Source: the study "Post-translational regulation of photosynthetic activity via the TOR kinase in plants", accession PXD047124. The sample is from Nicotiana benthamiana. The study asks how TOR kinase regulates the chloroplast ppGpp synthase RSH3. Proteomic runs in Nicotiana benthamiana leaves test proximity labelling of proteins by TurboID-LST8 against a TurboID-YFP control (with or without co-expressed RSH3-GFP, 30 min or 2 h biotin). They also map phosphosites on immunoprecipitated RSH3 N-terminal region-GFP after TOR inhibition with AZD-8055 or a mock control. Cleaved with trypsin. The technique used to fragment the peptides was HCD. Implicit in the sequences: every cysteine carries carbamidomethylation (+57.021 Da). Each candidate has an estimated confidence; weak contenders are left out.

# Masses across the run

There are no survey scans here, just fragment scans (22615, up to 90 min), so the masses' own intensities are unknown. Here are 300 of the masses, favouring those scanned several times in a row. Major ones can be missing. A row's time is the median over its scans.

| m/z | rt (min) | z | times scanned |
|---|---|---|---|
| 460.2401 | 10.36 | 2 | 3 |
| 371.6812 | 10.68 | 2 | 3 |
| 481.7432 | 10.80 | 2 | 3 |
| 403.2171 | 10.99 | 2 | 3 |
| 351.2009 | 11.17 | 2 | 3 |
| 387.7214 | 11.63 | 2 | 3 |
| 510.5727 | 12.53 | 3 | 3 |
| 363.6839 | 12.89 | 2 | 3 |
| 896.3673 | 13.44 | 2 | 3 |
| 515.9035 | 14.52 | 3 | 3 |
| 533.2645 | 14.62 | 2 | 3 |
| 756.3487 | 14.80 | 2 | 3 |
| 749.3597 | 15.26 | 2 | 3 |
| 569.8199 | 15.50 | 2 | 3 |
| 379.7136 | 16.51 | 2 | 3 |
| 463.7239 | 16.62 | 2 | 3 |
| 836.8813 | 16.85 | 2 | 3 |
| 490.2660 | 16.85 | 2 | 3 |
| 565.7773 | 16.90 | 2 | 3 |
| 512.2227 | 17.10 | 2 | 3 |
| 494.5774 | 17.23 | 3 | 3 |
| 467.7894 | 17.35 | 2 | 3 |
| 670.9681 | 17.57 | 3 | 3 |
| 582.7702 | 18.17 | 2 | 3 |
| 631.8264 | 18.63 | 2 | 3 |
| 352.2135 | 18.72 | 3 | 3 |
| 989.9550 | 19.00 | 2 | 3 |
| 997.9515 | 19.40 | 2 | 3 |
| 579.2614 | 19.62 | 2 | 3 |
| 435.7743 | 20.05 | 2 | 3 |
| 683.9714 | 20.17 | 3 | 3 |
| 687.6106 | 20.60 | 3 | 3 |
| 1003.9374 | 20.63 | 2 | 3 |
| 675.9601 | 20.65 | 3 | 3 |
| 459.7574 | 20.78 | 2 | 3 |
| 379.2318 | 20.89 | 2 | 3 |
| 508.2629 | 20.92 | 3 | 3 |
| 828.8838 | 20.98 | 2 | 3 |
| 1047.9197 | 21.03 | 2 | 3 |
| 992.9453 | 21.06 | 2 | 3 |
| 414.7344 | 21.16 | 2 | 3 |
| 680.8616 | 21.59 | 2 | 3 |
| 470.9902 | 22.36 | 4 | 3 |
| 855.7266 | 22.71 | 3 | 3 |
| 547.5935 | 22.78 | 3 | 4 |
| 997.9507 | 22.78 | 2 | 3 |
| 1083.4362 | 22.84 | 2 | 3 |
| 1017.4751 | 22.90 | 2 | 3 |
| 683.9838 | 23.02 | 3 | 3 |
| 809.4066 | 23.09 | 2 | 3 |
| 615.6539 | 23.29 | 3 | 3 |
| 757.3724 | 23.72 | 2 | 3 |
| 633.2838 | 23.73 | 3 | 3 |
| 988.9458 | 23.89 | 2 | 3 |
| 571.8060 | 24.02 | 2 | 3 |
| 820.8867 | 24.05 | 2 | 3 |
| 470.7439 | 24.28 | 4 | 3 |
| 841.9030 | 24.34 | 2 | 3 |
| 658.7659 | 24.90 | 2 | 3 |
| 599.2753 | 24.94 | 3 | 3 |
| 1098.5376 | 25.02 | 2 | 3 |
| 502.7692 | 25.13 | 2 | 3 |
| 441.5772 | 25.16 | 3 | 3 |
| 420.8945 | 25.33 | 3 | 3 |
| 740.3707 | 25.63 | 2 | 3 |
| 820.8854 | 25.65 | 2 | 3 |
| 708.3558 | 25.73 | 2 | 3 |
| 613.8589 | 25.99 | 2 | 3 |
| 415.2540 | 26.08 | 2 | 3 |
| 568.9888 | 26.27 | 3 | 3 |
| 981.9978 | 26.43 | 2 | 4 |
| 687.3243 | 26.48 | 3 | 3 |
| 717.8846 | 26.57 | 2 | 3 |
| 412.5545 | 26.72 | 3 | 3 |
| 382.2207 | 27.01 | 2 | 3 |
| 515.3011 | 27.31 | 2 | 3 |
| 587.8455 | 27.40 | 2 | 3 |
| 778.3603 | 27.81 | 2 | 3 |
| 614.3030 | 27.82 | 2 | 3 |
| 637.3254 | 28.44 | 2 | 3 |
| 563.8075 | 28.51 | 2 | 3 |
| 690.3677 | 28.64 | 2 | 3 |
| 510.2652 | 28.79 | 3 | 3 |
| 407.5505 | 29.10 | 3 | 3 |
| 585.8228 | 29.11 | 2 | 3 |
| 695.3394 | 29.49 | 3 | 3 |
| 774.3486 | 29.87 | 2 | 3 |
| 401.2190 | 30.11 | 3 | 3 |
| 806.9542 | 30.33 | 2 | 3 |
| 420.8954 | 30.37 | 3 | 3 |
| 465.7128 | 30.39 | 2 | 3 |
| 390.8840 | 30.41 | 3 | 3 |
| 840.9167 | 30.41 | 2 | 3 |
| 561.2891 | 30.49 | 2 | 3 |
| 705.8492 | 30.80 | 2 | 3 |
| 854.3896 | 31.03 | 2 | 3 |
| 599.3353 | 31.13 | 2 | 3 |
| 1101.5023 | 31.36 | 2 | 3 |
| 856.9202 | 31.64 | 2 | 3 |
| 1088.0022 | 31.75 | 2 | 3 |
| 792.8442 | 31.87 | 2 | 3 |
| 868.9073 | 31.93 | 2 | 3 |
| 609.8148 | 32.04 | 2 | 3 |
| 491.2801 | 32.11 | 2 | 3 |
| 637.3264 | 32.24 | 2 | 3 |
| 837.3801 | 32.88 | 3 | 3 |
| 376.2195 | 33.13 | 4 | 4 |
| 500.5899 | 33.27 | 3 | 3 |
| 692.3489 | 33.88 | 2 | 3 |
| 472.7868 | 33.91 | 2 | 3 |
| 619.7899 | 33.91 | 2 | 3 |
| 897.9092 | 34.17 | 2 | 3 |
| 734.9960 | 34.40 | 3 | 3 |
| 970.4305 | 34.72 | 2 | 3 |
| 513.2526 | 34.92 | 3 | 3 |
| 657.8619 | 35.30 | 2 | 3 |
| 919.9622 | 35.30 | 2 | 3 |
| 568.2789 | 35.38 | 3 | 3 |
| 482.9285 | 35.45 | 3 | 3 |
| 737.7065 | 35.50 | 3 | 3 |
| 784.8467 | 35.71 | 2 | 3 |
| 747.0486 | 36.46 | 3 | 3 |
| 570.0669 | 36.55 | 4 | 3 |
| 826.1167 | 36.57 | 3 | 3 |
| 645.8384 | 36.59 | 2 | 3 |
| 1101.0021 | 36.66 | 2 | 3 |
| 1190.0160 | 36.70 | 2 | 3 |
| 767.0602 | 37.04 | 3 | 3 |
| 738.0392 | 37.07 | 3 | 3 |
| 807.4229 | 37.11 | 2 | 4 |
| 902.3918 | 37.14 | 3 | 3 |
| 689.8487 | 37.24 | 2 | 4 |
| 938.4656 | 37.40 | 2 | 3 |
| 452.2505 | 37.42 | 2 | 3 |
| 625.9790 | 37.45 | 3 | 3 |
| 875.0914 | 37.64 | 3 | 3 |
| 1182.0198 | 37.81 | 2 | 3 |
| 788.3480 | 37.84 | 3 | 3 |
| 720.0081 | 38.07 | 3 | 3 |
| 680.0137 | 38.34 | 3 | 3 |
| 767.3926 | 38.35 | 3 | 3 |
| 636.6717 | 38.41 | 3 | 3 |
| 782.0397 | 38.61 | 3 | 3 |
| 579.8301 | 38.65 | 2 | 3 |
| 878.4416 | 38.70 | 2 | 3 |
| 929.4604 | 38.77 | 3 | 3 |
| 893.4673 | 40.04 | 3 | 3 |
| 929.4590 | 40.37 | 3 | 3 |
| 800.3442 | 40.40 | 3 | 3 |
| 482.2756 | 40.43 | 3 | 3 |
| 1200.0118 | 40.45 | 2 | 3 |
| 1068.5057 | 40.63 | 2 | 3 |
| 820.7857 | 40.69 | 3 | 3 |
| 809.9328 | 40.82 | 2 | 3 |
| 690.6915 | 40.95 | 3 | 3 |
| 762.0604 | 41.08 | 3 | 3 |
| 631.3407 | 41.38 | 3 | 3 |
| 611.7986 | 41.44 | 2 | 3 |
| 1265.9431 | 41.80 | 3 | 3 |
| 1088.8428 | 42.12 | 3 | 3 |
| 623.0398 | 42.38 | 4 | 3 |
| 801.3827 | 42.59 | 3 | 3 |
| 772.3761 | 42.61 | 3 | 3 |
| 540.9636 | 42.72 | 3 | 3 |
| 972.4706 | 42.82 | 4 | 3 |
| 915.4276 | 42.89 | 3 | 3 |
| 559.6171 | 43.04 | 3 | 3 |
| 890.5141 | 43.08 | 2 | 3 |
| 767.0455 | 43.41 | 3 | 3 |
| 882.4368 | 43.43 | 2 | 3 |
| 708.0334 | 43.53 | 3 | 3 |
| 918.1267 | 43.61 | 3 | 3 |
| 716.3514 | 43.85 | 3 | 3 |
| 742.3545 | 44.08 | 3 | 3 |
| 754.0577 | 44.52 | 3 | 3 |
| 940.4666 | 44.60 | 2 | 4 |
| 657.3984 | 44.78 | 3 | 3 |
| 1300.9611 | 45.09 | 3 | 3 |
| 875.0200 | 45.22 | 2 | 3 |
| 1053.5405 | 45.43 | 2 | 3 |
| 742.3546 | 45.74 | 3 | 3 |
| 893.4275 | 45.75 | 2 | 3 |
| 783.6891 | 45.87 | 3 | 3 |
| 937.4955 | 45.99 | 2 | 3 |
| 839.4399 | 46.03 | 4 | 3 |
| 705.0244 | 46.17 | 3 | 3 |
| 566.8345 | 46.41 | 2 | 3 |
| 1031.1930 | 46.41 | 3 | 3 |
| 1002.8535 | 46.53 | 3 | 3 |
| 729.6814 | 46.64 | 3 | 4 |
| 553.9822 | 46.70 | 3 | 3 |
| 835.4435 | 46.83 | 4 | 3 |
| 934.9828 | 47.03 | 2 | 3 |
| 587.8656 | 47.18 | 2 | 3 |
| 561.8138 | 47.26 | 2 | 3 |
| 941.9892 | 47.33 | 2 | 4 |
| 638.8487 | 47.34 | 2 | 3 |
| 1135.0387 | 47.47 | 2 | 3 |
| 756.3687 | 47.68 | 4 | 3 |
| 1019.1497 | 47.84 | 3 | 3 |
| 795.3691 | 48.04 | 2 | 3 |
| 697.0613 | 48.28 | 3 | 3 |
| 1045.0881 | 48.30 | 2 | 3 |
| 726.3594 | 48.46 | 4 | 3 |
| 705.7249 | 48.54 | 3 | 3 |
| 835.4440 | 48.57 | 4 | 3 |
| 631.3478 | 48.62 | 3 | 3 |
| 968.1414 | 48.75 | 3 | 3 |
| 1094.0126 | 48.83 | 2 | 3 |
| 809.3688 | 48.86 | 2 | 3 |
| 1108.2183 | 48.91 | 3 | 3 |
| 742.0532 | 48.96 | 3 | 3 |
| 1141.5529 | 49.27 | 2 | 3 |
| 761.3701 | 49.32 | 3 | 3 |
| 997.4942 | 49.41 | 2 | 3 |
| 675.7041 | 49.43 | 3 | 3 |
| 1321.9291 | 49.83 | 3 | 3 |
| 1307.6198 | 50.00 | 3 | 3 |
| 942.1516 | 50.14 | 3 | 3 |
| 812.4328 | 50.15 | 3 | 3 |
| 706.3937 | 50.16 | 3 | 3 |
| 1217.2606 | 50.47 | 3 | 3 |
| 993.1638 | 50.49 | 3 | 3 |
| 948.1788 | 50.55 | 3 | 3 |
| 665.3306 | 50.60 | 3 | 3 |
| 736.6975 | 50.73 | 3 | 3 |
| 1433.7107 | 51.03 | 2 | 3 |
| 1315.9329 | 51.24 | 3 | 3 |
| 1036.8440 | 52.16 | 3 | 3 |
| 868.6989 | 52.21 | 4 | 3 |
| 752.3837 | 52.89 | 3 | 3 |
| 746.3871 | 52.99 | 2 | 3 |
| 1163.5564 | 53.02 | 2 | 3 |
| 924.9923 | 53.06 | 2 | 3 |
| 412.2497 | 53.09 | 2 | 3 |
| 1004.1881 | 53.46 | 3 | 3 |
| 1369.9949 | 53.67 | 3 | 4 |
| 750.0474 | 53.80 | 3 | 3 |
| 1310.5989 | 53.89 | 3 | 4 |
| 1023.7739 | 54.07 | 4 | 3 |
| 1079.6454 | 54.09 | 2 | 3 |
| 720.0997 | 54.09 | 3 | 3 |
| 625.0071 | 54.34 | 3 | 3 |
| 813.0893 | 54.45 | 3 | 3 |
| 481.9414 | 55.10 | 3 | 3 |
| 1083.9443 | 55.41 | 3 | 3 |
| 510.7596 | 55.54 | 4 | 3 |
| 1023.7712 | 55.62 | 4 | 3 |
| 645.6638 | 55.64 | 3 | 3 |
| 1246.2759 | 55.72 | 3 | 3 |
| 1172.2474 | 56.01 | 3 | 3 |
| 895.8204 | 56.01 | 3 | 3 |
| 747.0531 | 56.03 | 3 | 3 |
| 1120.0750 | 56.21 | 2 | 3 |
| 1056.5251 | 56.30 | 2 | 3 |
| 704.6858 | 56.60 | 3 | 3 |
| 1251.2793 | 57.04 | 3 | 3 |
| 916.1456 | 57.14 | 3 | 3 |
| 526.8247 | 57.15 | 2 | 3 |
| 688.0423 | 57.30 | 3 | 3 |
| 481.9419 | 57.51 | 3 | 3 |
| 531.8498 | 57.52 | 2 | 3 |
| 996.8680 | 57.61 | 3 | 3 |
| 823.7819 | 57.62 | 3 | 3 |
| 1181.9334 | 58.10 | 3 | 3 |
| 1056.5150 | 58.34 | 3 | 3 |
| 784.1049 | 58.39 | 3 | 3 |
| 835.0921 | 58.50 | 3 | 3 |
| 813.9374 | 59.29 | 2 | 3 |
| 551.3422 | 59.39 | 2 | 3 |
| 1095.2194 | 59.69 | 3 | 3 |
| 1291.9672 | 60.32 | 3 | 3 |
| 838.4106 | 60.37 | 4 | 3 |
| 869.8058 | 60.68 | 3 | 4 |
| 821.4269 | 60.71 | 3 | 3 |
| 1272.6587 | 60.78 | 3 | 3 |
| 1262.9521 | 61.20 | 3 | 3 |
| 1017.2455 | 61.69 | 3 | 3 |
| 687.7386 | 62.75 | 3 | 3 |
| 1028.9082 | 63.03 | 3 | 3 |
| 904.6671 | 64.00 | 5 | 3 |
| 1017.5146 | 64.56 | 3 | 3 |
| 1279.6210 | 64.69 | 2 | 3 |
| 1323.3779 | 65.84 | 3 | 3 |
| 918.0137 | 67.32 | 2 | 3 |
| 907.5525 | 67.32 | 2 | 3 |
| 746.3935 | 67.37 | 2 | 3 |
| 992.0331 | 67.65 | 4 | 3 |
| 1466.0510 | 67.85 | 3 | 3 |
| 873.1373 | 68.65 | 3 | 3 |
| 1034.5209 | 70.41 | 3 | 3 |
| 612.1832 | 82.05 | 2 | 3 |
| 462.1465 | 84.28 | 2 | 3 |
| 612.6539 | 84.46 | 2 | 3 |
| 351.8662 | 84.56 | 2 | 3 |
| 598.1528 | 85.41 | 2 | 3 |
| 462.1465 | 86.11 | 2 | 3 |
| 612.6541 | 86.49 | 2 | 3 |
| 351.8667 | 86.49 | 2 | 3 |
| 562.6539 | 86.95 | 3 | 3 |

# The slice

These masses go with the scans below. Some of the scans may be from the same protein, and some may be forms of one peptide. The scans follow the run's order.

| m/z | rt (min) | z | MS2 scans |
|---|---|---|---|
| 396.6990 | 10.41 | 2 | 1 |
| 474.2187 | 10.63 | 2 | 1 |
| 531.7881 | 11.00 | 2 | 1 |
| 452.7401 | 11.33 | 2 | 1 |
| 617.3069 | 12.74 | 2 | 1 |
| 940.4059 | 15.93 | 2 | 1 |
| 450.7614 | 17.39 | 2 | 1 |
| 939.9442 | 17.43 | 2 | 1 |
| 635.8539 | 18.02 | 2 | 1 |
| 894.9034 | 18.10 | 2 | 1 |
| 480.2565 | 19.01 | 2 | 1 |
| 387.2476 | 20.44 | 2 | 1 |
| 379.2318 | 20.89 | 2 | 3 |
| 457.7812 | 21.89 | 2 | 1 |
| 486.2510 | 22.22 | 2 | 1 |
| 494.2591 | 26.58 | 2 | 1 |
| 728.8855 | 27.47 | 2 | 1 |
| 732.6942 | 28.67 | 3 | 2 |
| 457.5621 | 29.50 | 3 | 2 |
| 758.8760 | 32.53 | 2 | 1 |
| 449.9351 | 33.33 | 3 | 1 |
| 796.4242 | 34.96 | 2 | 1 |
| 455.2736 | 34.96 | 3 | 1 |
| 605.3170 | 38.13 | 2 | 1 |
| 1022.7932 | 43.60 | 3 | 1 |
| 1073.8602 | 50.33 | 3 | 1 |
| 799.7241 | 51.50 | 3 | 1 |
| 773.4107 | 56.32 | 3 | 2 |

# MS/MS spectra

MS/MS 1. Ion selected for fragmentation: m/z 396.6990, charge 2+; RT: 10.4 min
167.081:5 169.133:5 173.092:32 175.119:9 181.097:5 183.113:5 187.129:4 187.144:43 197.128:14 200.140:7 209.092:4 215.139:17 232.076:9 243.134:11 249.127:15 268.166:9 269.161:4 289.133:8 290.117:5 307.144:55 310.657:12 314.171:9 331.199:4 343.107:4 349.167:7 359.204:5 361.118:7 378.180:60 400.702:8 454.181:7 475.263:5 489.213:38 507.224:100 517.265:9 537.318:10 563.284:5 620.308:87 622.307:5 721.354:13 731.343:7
Leading candidate: ATIEACK
Assignment confidence: 99%
Protein: 2,3-bisphosphoglycerate-independent phosphoglycerate mutase (P35494, Nicotiana tabacum)
Peak assignments: 307.144 is y2 +CK, 378.180 is y3 +A, 507.224 is y4 +E, 620.308 is y5 +I, 310.657 is y5++, 721.354 is y6 +T, 173.092 is b2 +AT, 289.133 is y2-H2O, 290.117 is y2-NH3, 489.213 is y4-H2O, 268.166 is b3-H2O, 187.144 is internal TI-CO, 197.128 is internal TI-H2O, 215.139 is internal TI, 232.076 is internal AC, 243.134 is internal IE, 314.171 is internal IEA, 343.107 is internal EAC-H2O, 361.118 is internal EAC

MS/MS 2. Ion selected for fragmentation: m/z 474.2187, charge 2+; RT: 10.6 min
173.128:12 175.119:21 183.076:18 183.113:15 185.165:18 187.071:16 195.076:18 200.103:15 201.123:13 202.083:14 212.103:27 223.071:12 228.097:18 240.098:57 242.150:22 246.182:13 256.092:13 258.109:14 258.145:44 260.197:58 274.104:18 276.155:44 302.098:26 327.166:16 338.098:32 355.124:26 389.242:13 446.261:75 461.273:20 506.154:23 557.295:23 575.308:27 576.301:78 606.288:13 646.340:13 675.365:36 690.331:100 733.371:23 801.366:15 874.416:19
Leading candidate: EQDEGLEK
Assignment confidence: 95%
Protein: Syntaxin-51-like isoform X1 (LOC104216719, A0A1U7VJM8, Nicotiana sylvestris)
Peak assignments: 276.155 is y2 +EK, 389.242 is y3 +L, 446.261 is y4 +G, 575.308 is y5 +E, 690.331 is y6 +D, 258.109 is b2 +EQ, 258.145 is y2-H2O, 557.295 is y5-H2O, 801.366 is y7-NH3, 240.098 is b2-H2O, 355.124 is b3-H2O, 187.071 is internal EG, 302.098 is internal DEG

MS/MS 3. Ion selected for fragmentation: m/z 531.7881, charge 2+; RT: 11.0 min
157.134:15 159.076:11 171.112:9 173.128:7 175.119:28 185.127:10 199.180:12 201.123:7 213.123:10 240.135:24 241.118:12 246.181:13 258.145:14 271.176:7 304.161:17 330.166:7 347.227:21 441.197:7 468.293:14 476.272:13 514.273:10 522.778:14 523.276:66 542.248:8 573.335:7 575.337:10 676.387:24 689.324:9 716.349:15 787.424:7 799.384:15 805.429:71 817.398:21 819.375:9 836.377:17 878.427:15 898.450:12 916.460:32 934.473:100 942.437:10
Leading candidate: KEETVETVK
Assignment confidence: 99%
Protein: Large ribosomal subunit protein uL10c (LOC104220685, A0A1U7VU67, Nicotiana sylvestris)
Peak assignments: 246.181 is y2 +VK, 347.227 is y3 +T, 476.272 is y4 +E, 575.337 is y5 +V, 676.387 is y6 +T, 805.429 is y7 +E, 934.473 is y8 +E, 258.145 is b2 +KE, 716.349 is b6, 817.398 is b7 +T, 916.460 is b8 +V, 787.424 is y7-H2O, 240.135 is b2-H2O, 241.118 is b2-NH3, 799.384 is b7-H2O, 898.450 is b8-H2O, 522.778 is precursor-H2O++, 523.276 is precursor-NH3++, 173.128 is internal TV-CO, 201.123 is internal TV, 330.166 is internal ETV

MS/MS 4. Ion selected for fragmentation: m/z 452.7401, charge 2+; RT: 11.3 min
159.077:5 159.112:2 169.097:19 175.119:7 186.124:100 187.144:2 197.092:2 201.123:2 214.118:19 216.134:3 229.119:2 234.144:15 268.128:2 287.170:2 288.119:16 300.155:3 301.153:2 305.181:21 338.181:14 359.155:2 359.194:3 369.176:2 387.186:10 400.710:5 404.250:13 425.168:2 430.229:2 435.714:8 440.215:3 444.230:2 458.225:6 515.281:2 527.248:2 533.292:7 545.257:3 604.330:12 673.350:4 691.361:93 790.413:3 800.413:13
Leading candidate: NVSAEVASK
Assignment confidence: 99%
Protein: Triosephosphate isomerase, chloroplastic-like (LOC104235952, A0A1U7XMB3, Nicotiana sylvestris)
Peak assignments: 234.144 is y2 +SK, 305.181 is y3 +A, 404.250 is y4 +V, 533.292 is y5 +E, 604.330 is y6 +A, 691.361 is y7 +S, 214.118 is b2 +NV, 301.153 is b3 +S, 216.134 is y2-H2O, 287.170 is y3-H2O, 515.281 is y5-H2O, 673.350 is y7-H2O, 197.092 is b2-NH3, 186.124 is a2, 444.230 is precursor-NH3++, 159.077 is internal SA, 201.123 is internal EV-CO, 229.119 is internal EV, 288.119 is internal SAE, 300.155 is internal AEV, 387.186 is internal VSAE

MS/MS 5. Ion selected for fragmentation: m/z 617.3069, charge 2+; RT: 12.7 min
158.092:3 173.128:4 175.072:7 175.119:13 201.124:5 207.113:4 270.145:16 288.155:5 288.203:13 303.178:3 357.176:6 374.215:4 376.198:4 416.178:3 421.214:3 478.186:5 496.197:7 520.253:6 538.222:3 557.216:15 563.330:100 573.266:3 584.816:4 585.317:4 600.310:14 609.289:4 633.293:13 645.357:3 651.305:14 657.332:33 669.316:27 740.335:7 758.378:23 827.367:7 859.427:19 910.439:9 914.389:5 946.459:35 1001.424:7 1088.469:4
Leading candidate: SSLSTTGPEAQR
Assignment confidence: 99%
Protein: Syntaxin-51-like isoform X1 (LOC104216719, A0A1U7VJM8, Nicotiana sylvestris)
Peak assignments: 175.119 is y1 +R, 303.178 is y2 +Q, 374.215 is y3 +A, 600.310 is y5 +PE, 657.332 is y6 +G, 758.378 is y7 +T, 859.427 is y8 +T, 946.459 is y9 +S, 175.072 is b2 +SS, 288.155 is b3 +L, 158.092 is y1-NH3, 421.214 is y8-H2O++, 270.145 is b3-H2O, 357.176 is b4-H2O

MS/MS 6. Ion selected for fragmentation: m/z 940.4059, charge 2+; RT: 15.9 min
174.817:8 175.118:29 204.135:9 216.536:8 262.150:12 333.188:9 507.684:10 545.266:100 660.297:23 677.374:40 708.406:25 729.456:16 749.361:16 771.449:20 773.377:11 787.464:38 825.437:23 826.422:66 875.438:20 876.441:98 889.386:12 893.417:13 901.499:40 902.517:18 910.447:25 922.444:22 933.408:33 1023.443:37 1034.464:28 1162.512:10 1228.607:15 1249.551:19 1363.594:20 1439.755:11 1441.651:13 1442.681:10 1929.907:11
Leading candidate: VSDSQNSQTCLDPDASR
Assignment confidence: 99%
Protein: Glucose-1-phosphate adenylyltransferase (LOC104219530, A0A1U7W2P2, Nicotiana sylvestris)
Peak assignments: 175.118 is y1 +R, 262.150 is y2 +S, 333.188 is y3 +A, 545.266 is y5 +PD, 660.297 is y6 +D, 773.377 is y7 +L, 933.408 is y8 +C, 1034.464 is y9 +T, 1162.512 is y10 +Q, 1249.551 is y11 +S, 1363.594 is y12 +N

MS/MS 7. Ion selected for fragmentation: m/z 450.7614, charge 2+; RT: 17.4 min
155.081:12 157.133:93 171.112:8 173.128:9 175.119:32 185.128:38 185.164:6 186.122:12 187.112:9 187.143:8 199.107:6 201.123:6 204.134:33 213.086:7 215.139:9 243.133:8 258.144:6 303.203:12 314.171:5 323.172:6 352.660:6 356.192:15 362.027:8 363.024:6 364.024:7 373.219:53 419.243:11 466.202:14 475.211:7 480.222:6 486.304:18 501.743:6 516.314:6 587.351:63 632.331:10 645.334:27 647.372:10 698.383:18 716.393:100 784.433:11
Leading candidate: ALETLPTR
Assignment confidence: 99%
Protein: Large ribosomal subunit protein uL10c (LOC104220685, A0A1U7VU67, Nicotiana sylvestris)
Peak assignments: 175.119 is y1 +R, 373.219 is y3 +PT, 486.304 is y4 +L, 587.351 is y5 +T, 716.393 is y6 +E, 185.128 is b2 +AL, 314.171 is b3 +E, 356.192 is y3-NH3, 698.383 is y6-H2O, 157.133 is a2, 171.112 is internal PT-CO, 187.143 is internal TL-CO, 199.107 is internal PT, 215.139 is internal TL, 243.133 is internal LE

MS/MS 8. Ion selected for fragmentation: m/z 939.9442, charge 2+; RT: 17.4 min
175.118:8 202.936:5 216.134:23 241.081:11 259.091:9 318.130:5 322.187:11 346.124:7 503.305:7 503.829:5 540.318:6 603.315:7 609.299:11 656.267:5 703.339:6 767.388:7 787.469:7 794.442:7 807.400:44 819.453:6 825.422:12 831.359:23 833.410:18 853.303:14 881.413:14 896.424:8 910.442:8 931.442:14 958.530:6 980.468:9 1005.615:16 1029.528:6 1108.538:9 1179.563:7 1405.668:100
Leading candidate: (ac)-SESKPEAQVSNAPSYSR
Assignment confidence: 99%
Protein: 3-ketoacyl-CoA synthase (LOC104247527, A0A1U7YSS7, Nicotiana sylvestris)
Peak assignments: 175.118 is y1 +R, 609.299 is y5, 881.413 is y8 +SNA, 980.468 is y9 +V, 1108.538 is y10 +Q, 1179.563 is y11 +A, 1405.668 is y13 +PE, 703.339 is y13++, 767.388 is y14++ +K, 259.091 is b2 +(ac)-SE, 346.124 is b3 +S, 241.081 is b2-H2O, 318.130 is a3, 931.442 is precursor-NH3++, 216.134 is internal SK

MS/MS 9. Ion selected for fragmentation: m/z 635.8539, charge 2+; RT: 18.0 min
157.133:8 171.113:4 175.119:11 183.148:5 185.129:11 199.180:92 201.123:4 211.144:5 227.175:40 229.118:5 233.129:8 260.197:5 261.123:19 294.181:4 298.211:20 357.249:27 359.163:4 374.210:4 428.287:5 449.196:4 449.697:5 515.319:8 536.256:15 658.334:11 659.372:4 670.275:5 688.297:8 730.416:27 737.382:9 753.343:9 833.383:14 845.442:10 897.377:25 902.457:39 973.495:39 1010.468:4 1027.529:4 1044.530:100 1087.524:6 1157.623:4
Leading candidate: IIAAGDSQSAPLK
Assignment confidence: 99%
Protein: Nodal modulator 3 (LOC104221427, A0A1U7VWN5, Nicotiana sylvestris)
Peak assignments: 260.197 is y2 +LK, 357.249 is y3 +P, 428.287 is y4 +A, 515.319 is y5 +S, 730.416 is y7 +SQ, 845.442 is y8 +D, 902.457 is y9 +G, 973.495 is y10 +A, 1044.530 is y11 +A, 1157.623 is y12 +I, 227.175 is b2 +II, 298.211 is b3 +A, 199.180 is a2, 157.133 is internal IA-CO, 183.148 is internal PL-CO, 185.129 is internal IA, 211.144 is internal PL

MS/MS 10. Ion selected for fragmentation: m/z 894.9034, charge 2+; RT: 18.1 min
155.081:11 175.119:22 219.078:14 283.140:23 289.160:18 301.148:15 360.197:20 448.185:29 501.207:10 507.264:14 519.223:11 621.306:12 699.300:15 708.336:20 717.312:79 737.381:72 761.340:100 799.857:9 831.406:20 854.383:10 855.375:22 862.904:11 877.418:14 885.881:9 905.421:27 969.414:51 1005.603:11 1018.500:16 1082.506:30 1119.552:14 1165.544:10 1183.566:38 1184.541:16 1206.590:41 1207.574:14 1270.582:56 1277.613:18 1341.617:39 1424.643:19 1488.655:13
Leading candidate: ATQM(ox)ASTLNM(ox)SNFANR
Assignment confidence: 99%
Protein: Syntaxin-51-like isoform X1 (LOC104216719, A0A1U7VJM8, Nicotiana sylvestris)
Peak assignments: 175.119 is y1 +R, 289.160 is y2 +N, 360.197 is y3 +A, 507.264 is y4 +F, 621.306 is y5 +N, 708.336 is y6 +S, 855.375 is y7 +M(ox), 969.414 is y8 +N, 1082.506 is y9 +L, 1183.566 is y10 +T, 1270.582 is y11 +S, 1341.617 is y12 +A, 1488.655 is y13 +M(ox), 301.148 is b3 +ATQ, 448.185 is b4 +M(ox), 519.223 is b5 +A, 905.421 is y8-CH4SO, 1018.500 is y9-CH4SO, 1119.552 is y10-CH4SO, 1165.544 is y10-H2O, 1206.590 is y11-CH4SO, 1277.613 is y12-CH4SO, 799.857 is y14-H2O++, 155.081 is b2-H2O, 283.140 is b3-H2O, 501.207 is b5-H2O, 862.904 is precursor-CH4SO++, 885.881 is precursor-H2O++, 219.078 is internal M(ox)A

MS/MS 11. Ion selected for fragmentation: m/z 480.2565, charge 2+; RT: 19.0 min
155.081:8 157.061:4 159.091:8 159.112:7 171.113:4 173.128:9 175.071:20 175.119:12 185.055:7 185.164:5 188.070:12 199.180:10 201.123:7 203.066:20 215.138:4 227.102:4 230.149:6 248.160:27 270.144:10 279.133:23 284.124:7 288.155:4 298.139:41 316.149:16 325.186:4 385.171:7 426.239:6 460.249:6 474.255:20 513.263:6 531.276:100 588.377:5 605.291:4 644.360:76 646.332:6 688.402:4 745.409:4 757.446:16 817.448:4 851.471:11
Leading candidate: DSLLGPETK
Assignment confidence: 99%
Protein: a variant or close relative of Syntaxin-51-like isoform X1 (LOC104216719, A0A1U7VJM8, Nicotiana sylvestris)
Peak assignments: 248.160 is y2 +TK, 474.255 is y4 +PE, 531.276 is y5 +G, 644.360 is y6 +L, 757.446 is y7 +L, 203.066 is b2 +DS, 316.149 is b3 +L, 230.149 is y2-H2O, 513.263 is y5-H2O, 185.055 is b2-H2O, 298.139 is b3-H2O, 175.071 is a2, 288.155 is a3, 155.081 is internal GP, 171.113 is internal LG, 173.128 is internal SL-CO, 201.123 is internal SL, 227.102 is internal PE, 284.124 is internal GPE, 385.171 is internal GPET

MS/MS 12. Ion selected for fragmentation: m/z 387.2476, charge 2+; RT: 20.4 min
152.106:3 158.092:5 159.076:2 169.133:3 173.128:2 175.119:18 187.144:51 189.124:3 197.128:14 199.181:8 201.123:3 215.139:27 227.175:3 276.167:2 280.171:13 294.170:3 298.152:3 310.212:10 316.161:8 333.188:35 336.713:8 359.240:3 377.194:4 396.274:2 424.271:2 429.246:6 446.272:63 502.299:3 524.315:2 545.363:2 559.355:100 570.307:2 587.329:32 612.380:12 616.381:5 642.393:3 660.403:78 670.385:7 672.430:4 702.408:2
Leading candidate: ITILGTR
Assignment confidence: 99%
Protein: Syntaxin-51-like isoform X1 (LOC104216719, A0A1U7VJM8, Nicotiana sylvestris)
Peak assignments: 175.119 is y1 +R, 276.167 is y2 +T, 333.188 is y3 +G, 446.272 is y4 +L, 559.355 is y5 +I, 660.403 is y6 +T, 215.139 is b2 +IT, 158.092 is y1-NH3, 316.161 is y3-NH3, 429.246 is y4-NH3, 642.393 is y6-H2O, 197.128 is b2-H2O, 310.212 is b3-H2O, 187.144 is a2, 159.076 is internal GT, 199.181 is internal IL-CO, 227.175 is internal IL

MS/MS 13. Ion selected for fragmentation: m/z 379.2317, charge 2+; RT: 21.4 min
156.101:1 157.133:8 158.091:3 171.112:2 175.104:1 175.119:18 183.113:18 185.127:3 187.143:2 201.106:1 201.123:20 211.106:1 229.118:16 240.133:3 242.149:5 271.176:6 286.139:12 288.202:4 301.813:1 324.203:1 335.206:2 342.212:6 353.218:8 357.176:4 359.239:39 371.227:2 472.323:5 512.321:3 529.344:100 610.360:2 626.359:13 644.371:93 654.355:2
Leading candidate: DIGALIR
Assignment confidence: 90%
Protein: RNA helicase (LOC104224009, A0A1U7WGX1, Nicotiana sylvestris)
Peak assignments: 175.119 is y1 +R, 288.202 is y2 +I, 472.323 is y4 +AL, 529.344 is y5 +G, 229.118 is b2 +DI, 286.139 is b3 +G, 357.176 is b4 +A, 158.091 is y1-NH3, 271.176 is y2-NH3, 512.321 is y5-NH3, 211.106 is b2-H2O, 201.123 is a2, 157.133 is internal AL-CO, 171.112 is internal IG, 185.127 is internal AL, 242.149 is internal IGA

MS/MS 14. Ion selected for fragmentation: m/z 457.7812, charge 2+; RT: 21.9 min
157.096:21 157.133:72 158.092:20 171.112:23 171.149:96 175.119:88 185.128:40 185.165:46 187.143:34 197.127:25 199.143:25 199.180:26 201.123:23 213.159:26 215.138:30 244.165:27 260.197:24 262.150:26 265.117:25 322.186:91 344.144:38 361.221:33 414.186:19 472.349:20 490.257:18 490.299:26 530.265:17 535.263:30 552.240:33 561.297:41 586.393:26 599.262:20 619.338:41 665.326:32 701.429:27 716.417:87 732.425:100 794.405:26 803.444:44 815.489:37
Leading candidate: VVEDVLIK
Assignment confidence: 98%
Protein: 4-hydroxy-3-methylbut-2-enyl diphosphate reductase (LOC107765472, A0A1S3XI75, Nicotiana tabacum)
Peak assignments: 260.197 is y2 +IK, 472.349 is y4 +VL, 716.417 is y6 +ED, 815.489 is y7 +V, 199.143 is b2 +VV, 171.149 is a2

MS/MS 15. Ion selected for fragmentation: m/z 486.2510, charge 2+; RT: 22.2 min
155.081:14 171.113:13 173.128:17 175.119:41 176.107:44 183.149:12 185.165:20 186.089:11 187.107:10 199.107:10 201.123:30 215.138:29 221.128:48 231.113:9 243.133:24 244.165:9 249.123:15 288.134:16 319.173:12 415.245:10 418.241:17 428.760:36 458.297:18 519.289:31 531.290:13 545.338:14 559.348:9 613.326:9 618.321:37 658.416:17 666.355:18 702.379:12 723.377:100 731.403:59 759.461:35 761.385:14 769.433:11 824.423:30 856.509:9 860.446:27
Leading candidate: FTGFTVSGR
Assignment confidence: 99%
Protein: Nodal modulator 3 (LOC104221427, A0A1U7VWN5, Nicotiana sylvestris)
Peak assignments: 175.119 is y1 +R, 319.173 is y3 +SG, 418.241 is y4 +V, 519.289 is y5 +T, 666.355 is y6 +F, 723.377 is y7 +G, 824.423 is y8 +T, 249.123 is b2 +FT, 231.113 is b2-H2O, 288.134 is b3-H2O, 221.128 is a2

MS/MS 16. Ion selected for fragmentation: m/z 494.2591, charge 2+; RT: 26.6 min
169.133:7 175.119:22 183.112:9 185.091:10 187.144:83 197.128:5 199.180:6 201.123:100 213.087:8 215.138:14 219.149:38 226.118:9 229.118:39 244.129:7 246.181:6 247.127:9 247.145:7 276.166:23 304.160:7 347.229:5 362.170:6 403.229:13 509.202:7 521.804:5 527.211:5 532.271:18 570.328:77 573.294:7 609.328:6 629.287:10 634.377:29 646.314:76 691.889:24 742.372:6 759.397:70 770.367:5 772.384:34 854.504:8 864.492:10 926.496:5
Leading candidate: DLLNEVER
Assignment confidence: 99%
Protein: T-complex protein 1 subunit gamma (LOC104227872, A0A1U7WF05, Nicotiana sylvestris)
Peak assignments: 175.119 is y1 +R, 304.160 is y2 +E, 403.229 is y3 +V, 532.271 is y4 +E, 646.314 is y5 +N, 759.397 is y6 +L, 229.118 is b2 +DL, 629.287 is y5-NH3, 742.372 is y6-NH3, 201.123 is a2

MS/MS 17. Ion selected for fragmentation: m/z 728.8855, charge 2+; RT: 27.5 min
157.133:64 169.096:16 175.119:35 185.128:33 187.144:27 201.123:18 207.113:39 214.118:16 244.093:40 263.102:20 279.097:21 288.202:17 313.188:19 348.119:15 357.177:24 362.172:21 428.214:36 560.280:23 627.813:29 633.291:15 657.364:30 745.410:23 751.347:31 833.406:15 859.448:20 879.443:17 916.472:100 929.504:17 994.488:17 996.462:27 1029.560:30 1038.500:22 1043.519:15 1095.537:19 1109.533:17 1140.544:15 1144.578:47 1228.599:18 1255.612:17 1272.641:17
Leading candidate: ALQDLGNGDDVLVK
Assignment confidence: 90%
Protein: Uncharacterized protein LOC104210232 (LOC104210232, A0A1U7UT42, Nicotiana sylvestris)
Peak assignments: 745.410 is y7, 859.448 is y8 +N, 916.472 is y9 +G, 1029.560 is y10 +L, 1144.578 is y11 +D, 1272.641 is y12 +Q, 185.128 is b2 +AL, 313.188 is b3 +Q, 428.214 is b4 +D, 1255.612 is y12-NH3, 627.813 is y12-H2O++, 157.133 is a2, 244.093 is internal QD, 357.177 is internal LQD

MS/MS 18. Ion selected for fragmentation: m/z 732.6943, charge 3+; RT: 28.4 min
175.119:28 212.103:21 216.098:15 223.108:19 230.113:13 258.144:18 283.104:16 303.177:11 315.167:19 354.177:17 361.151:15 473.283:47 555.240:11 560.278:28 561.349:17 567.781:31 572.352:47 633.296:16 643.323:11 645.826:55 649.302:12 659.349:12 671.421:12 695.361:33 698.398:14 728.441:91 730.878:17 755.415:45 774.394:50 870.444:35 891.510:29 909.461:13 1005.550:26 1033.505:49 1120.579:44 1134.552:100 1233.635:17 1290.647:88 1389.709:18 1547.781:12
Leading candidate: AADAMSRTTGLDNYGVVGLQR via the M+1 peak
Assignment confidence: 85%
Alternatives: none of these (prob. 15%)
Protein: Syntaxin-51-like isoform X1 (LOC104216719, A0A1U7VJM8, Nicotiana sylvestris)
Peak assignments: 175.119 is y1 +R, 303.177 is y2 +Q, 473.283 is y4 +GL, 572.352 is y5 +V, 671.421 is y6 +V, 728.441 is y7 +G, 891.510 is y8 +Y, 1005.550 is y9 +N, 1120.579 is y10 +D, 230.113 is a3

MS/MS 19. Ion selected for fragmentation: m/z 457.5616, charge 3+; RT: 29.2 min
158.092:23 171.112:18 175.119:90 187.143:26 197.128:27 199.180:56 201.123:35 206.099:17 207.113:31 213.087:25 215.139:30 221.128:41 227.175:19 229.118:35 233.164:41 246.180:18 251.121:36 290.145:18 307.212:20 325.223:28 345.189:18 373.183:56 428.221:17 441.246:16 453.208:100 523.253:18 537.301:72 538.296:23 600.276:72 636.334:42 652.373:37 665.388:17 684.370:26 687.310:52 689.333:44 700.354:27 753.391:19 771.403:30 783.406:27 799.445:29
Leading candidate: KPVPDFSFYDR
Assignment confidence: 99%
Protein: Glucose-1-phosphate adenylyltransferase (LOC104219530, A0A1U7W2P2, Nicotiana sylvestris)
Peak assignments: 175.119 is y1 +R, 290.145 is y2 +D, 453.208 is y3 +Y, 600.276 is y4 +F, 687.310 is y5 +S, 325.223 is b3 +KPV, 537.301 is b5 +PD, 684.370 is b6 +F, 771.403 is b7 +S, 158.092 is y1-NH3, 307.212 is b3-H2O, 753.391 is b7-H2O, 197.128 is internal PV, 213.087 is internal PD

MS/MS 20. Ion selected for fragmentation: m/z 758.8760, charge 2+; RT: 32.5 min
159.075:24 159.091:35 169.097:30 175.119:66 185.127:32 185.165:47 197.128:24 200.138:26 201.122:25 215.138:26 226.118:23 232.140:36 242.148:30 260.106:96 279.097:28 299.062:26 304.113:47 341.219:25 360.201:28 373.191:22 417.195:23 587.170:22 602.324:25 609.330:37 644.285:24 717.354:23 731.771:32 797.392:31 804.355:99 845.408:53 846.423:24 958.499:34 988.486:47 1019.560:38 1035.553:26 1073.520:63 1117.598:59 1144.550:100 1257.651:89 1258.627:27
Leading candidate: VCIADIQDELGQR
Assignment confidence: 99%
Protein: Xanthoxin dehydrogenase-like (LOC104235616, A0A1U7XDI9, Nicotiana sylvestris)
Peak assignments: 175.119 is y1 +R, 360.201 is y3 +GQ, 602.324 is y5 +EL, 717.354 is y6 +D, 845.408 is y7 +Q, 958.499 is y8 +I, 1073.520 is y9 +D, 1144.550 is y10 +A, 1257.651 is y11 +I, 260.106 is b2 +VC, 373.191 is b3 +I

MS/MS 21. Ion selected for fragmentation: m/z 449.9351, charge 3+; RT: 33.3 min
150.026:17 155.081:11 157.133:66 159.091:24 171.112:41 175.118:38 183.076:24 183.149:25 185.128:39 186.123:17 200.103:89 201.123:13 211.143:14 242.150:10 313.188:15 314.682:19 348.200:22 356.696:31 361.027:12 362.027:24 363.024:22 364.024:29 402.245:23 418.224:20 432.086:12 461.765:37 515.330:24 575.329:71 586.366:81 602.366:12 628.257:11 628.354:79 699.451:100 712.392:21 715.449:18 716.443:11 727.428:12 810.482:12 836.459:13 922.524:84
Leading candidate: LAGALPIHPGFVR
Assignment confidence: 50%
Alternatives: LAGAIPIHPGFVR (prob. 50%)
I/L variants: identical fragment masses.
Protein: Probable carboxylesterase 15 (LOC104244639, A0A1U7YGP6, Nicotiana sylvestris)
Peak assignments for the first candidate: 175.118 is y1 +R, 575.329 is y5, 712.392 is y6 +H, 356.696 is y6++, 922.524 is y8 +PI, 461.765 is y8++, 185.128 is b2 +LA, 242.150 is b3 +G, 313.188 is b4 +A, 157.133 is a2, 200.103 is internal AGA, 348.200 is internal PIH

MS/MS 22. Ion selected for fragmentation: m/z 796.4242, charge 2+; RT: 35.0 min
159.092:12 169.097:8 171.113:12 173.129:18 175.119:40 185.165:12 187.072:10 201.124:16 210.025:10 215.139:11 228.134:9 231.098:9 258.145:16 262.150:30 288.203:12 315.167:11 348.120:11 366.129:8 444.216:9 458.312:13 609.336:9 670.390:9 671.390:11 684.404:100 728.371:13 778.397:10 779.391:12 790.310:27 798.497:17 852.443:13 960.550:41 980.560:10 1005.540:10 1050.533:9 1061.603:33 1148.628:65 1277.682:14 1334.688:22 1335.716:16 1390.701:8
Leading candidate: SGLGESTYLPEAVLR
Assignment confidence: 90%
Protein: 3-ketoacyl-CoA synthase (LOC104247527, A0A1U7YSS7, Nicotiana sylvestris)
Peak assignments: 175.119 is y1 +R, 288.203 is y2 +L, 458.312 is y4 +AV, 684.404 is y6 +PE, 960.550 is y8 +YL, 1061.603 is y9 +T, 1148.628 is y10 +S, 1277.682 is y11 +E, 1334.688 is y12 +G, 258.145 is b3 +SGL, 315.167 is b4 +G, 444.216 is b5 +E, 171.113 is internal GL, 187.072 is internal GE, 228.134 is internal GLG

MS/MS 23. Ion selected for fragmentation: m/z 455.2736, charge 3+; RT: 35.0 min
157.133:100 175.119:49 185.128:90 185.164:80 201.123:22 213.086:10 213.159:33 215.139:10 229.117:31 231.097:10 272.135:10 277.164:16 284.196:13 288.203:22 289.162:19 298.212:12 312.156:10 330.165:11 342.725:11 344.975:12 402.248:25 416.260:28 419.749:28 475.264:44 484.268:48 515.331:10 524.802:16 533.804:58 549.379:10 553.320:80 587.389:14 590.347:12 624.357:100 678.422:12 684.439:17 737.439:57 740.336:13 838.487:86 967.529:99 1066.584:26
Leading candidate: LALVETLAHQIR
Assignment confidence: 99%
Protein: dynamin GTPase (LOC104223654, A0A1U7W067, Nicotiana sylvestris)
Peak assignments: 175.119 is y1 +R, 288.203 is y2 +I, 416.260 is y3 +Q, 553.320 is y4 +H, 277.164 is y4++, 624.357 is y5 +A, 737.439 is y6 +L, 838.487 is y7 +T, 419.749 is y7++, 967.529 is y8 +E, 484.268 is y8++, 533.804 is y9++ +V, 590.347 is y10++ +L, 185.128 is b2 +LA, 298.212 is b3 +L, 475.264 is y8-H2O++, 524.802 is y9-H2O++, 157.133 is a2, 185.164 is internal LV-CO, 201.123 is internal VE-CO, 213.086 is internal ET-H2O, 213.159 is internal LV, 215.139 is internal TL, 229.117 is internal VE, 231.097 is internal ET, 284.196 is internal ALV, 312.156 is internal VET-H2O, 330.165 is internal VET

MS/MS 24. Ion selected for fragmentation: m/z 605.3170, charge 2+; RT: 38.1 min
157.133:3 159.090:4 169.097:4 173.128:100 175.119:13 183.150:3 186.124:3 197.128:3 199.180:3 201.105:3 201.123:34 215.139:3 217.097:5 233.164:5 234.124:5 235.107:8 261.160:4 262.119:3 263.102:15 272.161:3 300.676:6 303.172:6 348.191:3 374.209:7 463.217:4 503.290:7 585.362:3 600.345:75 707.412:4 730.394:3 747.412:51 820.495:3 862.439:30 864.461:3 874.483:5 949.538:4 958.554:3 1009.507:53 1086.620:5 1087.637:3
Leading candidate: VTFDDKMVVR
Assignment confidence: 90%
Protein: (+)-lariciresinol reductase (LOC104234527, A0A1U7X6B7, Nicotiana sylvestris)
Peak assignments: 175.119 is y1 +R, 747.412 is y6, 374.209 is y6++, 862.439 is y7 +D, 1009.507 is y8 +F, 201.123 is b2 +VT, 348.191 is b3 +F, 463.217 is b4 +D, 730.394 is y6-NH3, 173.128 is a2, 235.107 is internal FD-CO, 263.102 is internal FD

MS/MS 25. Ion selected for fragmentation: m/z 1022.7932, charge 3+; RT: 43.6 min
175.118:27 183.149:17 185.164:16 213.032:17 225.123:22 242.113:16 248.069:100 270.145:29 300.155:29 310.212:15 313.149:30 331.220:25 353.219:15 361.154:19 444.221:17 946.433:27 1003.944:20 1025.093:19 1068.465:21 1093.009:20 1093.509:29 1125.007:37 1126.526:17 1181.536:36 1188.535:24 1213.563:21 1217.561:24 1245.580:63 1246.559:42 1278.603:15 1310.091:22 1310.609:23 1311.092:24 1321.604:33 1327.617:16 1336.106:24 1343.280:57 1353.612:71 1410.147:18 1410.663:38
Leading candidate: SCISEGAIIEDSLLM(ox)GADYYETDADRR
Assignment confidence: 90%
Protein: Glucose-1-phosphate adenylyltransferase (LOC104219530, A0A1U7W2P2, Nicotiana sylvestris)
Peak assignments: 175.118 is y1 +R, 331.220 is y2 +R, 1188.535 is y9, 946.433 is y16++, 1003.944 is y17++ +D, 1068.465 is y18++ +E, 1125.007 is y19++ +I, 1181.536 is y20++ +I, 1245.580 is y22++ +GA, 1310.091 is y23++ +E, 1353.612 is y24++ +S, 1410.147 is y25++ +I, 248.069 is b2 +SC, 361.154 is b3 +I, 1093.009 is y19-CH4SO++, 1093.509 is y19-CH4SO++ 13C

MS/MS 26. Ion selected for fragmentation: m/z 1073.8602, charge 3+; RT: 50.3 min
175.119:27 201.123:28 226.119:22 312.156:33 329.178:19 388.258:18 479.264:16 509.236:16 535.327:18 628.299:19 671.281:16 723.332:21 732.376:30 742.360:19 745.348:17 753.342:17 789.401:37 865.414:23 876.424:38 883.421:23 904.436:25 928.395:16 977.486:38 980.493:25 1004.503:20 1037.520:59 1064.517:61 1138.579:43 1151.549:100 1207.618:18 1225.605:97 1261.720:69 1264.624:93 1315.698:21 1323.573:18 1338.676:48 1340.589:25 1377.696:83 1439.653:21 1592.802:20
Leading candidate: YYTVTGENPDEAVLDTLISTGQSETFLQK
Assignment confidence: 90%
Protein: Syntaxin-121 (LOC104214986, A0A1U7VME4, Nicotiana sylvestris)
Peak assignments: 388.258 is y3 +LQK, 535.327 is y4 +F, 980.493 is y8, 1037.520 is y9 +G, 1138.579 is y10 +T, 1225.605 is y11 +S, 1338.676 is y12 +I, 628.299 is b5, 928.395 is b8 +GEN, 1340.589 is b12, 1439.653 is b13 +V, 1207.618 is y11-H2O, 509.236 is b4-H2O
Probable co-eluting peptide: TSYGFDVLLSSTSGPAFNAGR (2+), giving 175.119 is y1, 732.376 is y7, 789.401 is y8, 883.421 is b8, 977.486 is y10, 1064.517 is y11, 1151.549 is y12, 1264.624 is y13

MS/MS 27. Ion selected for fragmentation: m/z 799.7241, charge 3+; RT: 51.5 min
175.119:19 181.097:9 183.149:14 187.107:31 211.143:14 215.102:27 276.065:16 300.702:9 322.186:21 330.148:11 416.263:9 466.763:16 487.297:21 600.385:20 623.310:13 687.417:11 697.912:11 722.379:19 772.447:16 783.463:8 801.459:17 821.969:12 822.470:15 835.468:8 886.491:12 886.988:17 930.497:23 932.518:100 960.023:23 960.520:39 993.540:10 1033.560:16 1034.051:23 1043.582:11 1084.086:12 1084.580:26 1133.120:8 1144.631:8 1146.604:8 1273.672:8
Leading candidate: DVLDGSSVGFM(ox)ETLENSLAQLR
Assignment confidence: 99%
Protein: 2,3-bisphosphoglycerate-independent phosphoglycerate mutase (P35494, Nicotiana tabacum)
Peak assignments: 175.119 is y1 +R, 416.263 is y3 +QL, 487.297 is y4 +A, 600.385 is y5 +L, 687.417 is y6 +S, 801.459 is y7 +N, 930.497 is y8 +E, 1043.582 is y9 +L, 1144.631 is y10 +T, 1273.672 is y11 +E, 215.102 is b2 +DV, 187.107 is a2

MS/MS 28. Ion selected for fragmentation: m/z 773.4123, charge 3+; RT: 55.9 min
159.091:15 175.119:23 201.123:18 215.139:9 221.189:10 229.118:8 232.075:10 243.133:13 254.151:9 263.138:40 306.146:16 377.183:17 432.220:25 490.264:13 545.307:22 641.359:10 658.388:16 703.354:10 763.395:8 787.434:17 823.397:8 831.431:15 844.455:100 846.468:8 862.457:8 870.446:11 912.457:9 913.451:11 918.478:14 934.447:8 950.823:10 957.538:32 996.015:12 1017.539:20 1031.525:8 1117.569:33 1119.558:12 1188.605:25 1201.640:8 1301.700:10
Leading candidate: AAYALSQGVGVIACIGELLQER
Assignment confidence: 99%
Protein: Triosephosphate isomerase, chloroplastic-like (LOC104235952, A0A1U7XMB3, Nicotiana sylvestris)
Peak assignments: 175.119 is y1 +R, 432.220 is y3 +QE, 545.307 is y4 +L, 658.388 is y5 +L, 787.434 is y6 +E, 844.455 is y7 +G, 957.538 is y8 +I, 1117.569 is y9 +C, 1188.605 is y10 +A, 1301.700 is y11 +I, 306.146 is b3 +AAY, 377.183 is b4 +A, 490.264 is b5 +L, 918.478 is b10, 1017.539 is b11 +V, 641.359 is y5-NH3, 862.457 is y16-H2O++, 201.123 is internal LS, 215.139 is internal EL-CO, 232.075 is internal AC, 243.133 is internal EL

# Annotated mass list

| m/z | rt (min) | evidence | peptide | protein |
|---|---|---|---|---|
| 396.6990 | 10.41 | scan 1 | ATIEACK | 2,3-bisphosphoglycerate-independent phosphoglycerate mutase (P35494) |
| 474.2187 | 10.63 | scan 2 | EQDEGLEK | Syntaxin-51-like isoform X1 (A0A1U7VJM8) |
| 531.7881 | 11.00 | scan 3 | KEETVETVK | Large ribosomal subunit protein uL10c (A0A1U7VU67) |
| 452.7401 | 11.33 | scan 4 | NVSAEVASK | Triosephosphate isomerase, chloroplastic-like (A0A1U7XMB3) |
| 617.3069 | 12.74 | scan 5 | SSLSTTGPEAQR | Syntaxin-51-like isoform X1 (A0A1U7VJM8) |
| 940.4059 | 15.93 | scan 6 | VSDSQNSQTCLDPDASR | Glucose-1-phosphate adenylyltransferase (A0A1U7W2P2) |
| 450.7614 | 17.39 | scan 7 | ALETLPTR | Large ribosomal subunit protein uL10c (A0A1U7VU67) |
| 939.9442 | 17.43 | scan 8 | (ac)-SESKPEAQVSNAPSYSR | 3-ketoacyl-CoA synthase (A0A1U7YSS7) |
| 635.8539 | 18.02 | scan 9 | IIAAGDSQSAPLK | Nodal modulator 3 (A0A1U7VWN5) |
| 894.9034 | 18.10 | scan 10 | ATQM(ox)ASTLNM(ox)SNFANR | Syntaxin-51-like isoform X1 (A0A1U7VJM8) |
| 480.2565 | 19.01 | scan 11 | DSLLGPETK | a variant or close relative of Syntaxin-51-like isoform X1 (A0A1U7VJM8) |
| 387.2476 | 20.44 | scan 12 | ITILGTR | Syntaxin-51-like isoform X1 (A0A1U7VJM8) |
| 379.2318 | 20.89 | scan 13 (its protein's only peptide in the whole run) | DIGALIR | RNA helicase (A0A1U7WGX1) (rests on one peptide) |
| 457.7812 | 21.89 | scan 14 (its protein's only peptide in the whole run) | VVEDVLIK | 4-hydroxy-3-methylbut-2-enyl diphosphate reductase (A0A1S3XI75) (rests on one peptide) |
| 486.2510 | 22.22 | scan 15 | FTGFTVSGR | Nodal modulator 3 (A0A1U7VWN5) |
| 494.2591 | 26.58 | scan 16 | DLLNEVER | T-complex protein 1 subunit gamma (A0A1U7WF05) |
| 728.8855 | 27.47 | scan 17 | ALQDLGNGDDVLVK | Uncharacterized protein LOC104210232 (A0A1U7UT42) |
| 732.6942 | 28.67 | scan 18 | AADAMSRTTGLDNYGVVGLQR via the M+1 peak | Syntaxin-51-like isoform X1 (A0A1U7VJM8) |
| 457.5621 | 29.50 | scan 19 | KPVPDFSFYDR | Glucose-1-phosphate adenylyltransferase (A0A1U7W2P2) |
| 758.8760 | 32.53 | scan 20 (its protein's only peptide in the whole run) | VCIADIQDELGQR | Xanthoxin dehydrogenase-like (A0A1U7XDI9) (rests on one peptide) |
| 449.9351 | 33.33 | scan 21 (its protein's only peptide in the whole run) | LAGALPIHPGFVR (I or L uncertain) | Probable carboxylesterase 15 (A0A1U7YGP6) (rests on one peptide) |
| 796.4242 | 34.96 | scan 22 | SGLGESTYLPEAVLR | 3-ketoacyl-CoA synthase (A0A1U7YSS7) |
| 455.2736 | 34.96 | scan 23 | LALVETLAHQIR | dynamin GTPase (A0A1U7W067) |
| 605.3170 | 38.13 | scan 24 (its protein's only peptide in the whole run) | VTFDDKMVVR | (+)-lariciresinol reductase (A0A1U7X6B7) (rests on one peptide) |
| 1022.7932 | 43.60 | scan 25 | SCISEGAIIEDSLLM(ox)GADYYETDADRR | Glucose-1-phosphate adenylyltransferase (A0A1U7W2P2) |
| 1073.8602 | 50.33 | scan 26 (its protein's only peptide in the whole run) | YYTVTGENPDEAVLDTLISTGQSETFLQK | Syntaxin-121 (A0A1U7VME4) (rests on one peptide) |
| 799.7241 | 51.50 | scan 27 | DVLDGSSVGFM(ox)ETLENSLAQLR | 2,3-bisphosphoglycerate-independent phosphoglycerate mutase (P35494) |
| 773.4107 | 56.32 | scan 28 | AAYALSQGVGVIACIGELLQER | Triosephosphate isomerase, chloroplastic-like (A0A1U7XMB3) |

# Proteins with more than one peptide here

- Scans 1 and 27: 2 peptides of 2,3-bisphosphoglycerate-independent phosphoglycerate mutase (P35494, Nicotiana tabacum). These scans cover residues 171-192 and 440-446 of its 559 residues.
- Scans 2, 5, 10, 11, 12 and 18: 6 peptides of Syntaxin-51-like isoform X1 (LOC104216719, A0A1U7VJM8, Nicotiana sylvestris) or of its close relatives.
- Scans 3 and 7: 2 peptides of Large ribosomal subunit protein uL10c (LOC104220685, A0A1U7VU67, Nicotiana sylvestris). These scans cover residues 54-62 and 173-180 of its 227 residues.
- Scans 4 and 28: 2 peptides of Triosephosphate isomerase, chloroplastic-like (LOC104235952, A0A1U7XMB3, Nicotiana sylvestris). These scans cover residues 185-206 and 267-275 of its 327 residues.
- Scans 6, 19 and 25: 3 peptides of Glucose-1-phosphate adenylyltransferase (LOC104219530, A0A1U7W2P2, Nicotiana sylvestris). These scans cover residues 72-88, 366-376 and 422-448 of its 520 residues.
- Scans 8 and 22: 2 peptides of 3-ketoacyl-CoA synthase (LOC104247527, A0A1U7YSS7, Nicotiana sylvestris). These scans cover residues 2-18 and 149-163 of its 512 residues.
- Scans 9 and 15: 2 peptides of Nodal modulator 3 (LOC104221427, A0A1U7VWN5, Nicotiana sylvestris). These scans cover residues 126-134 and 797-809 of its 1203 residues.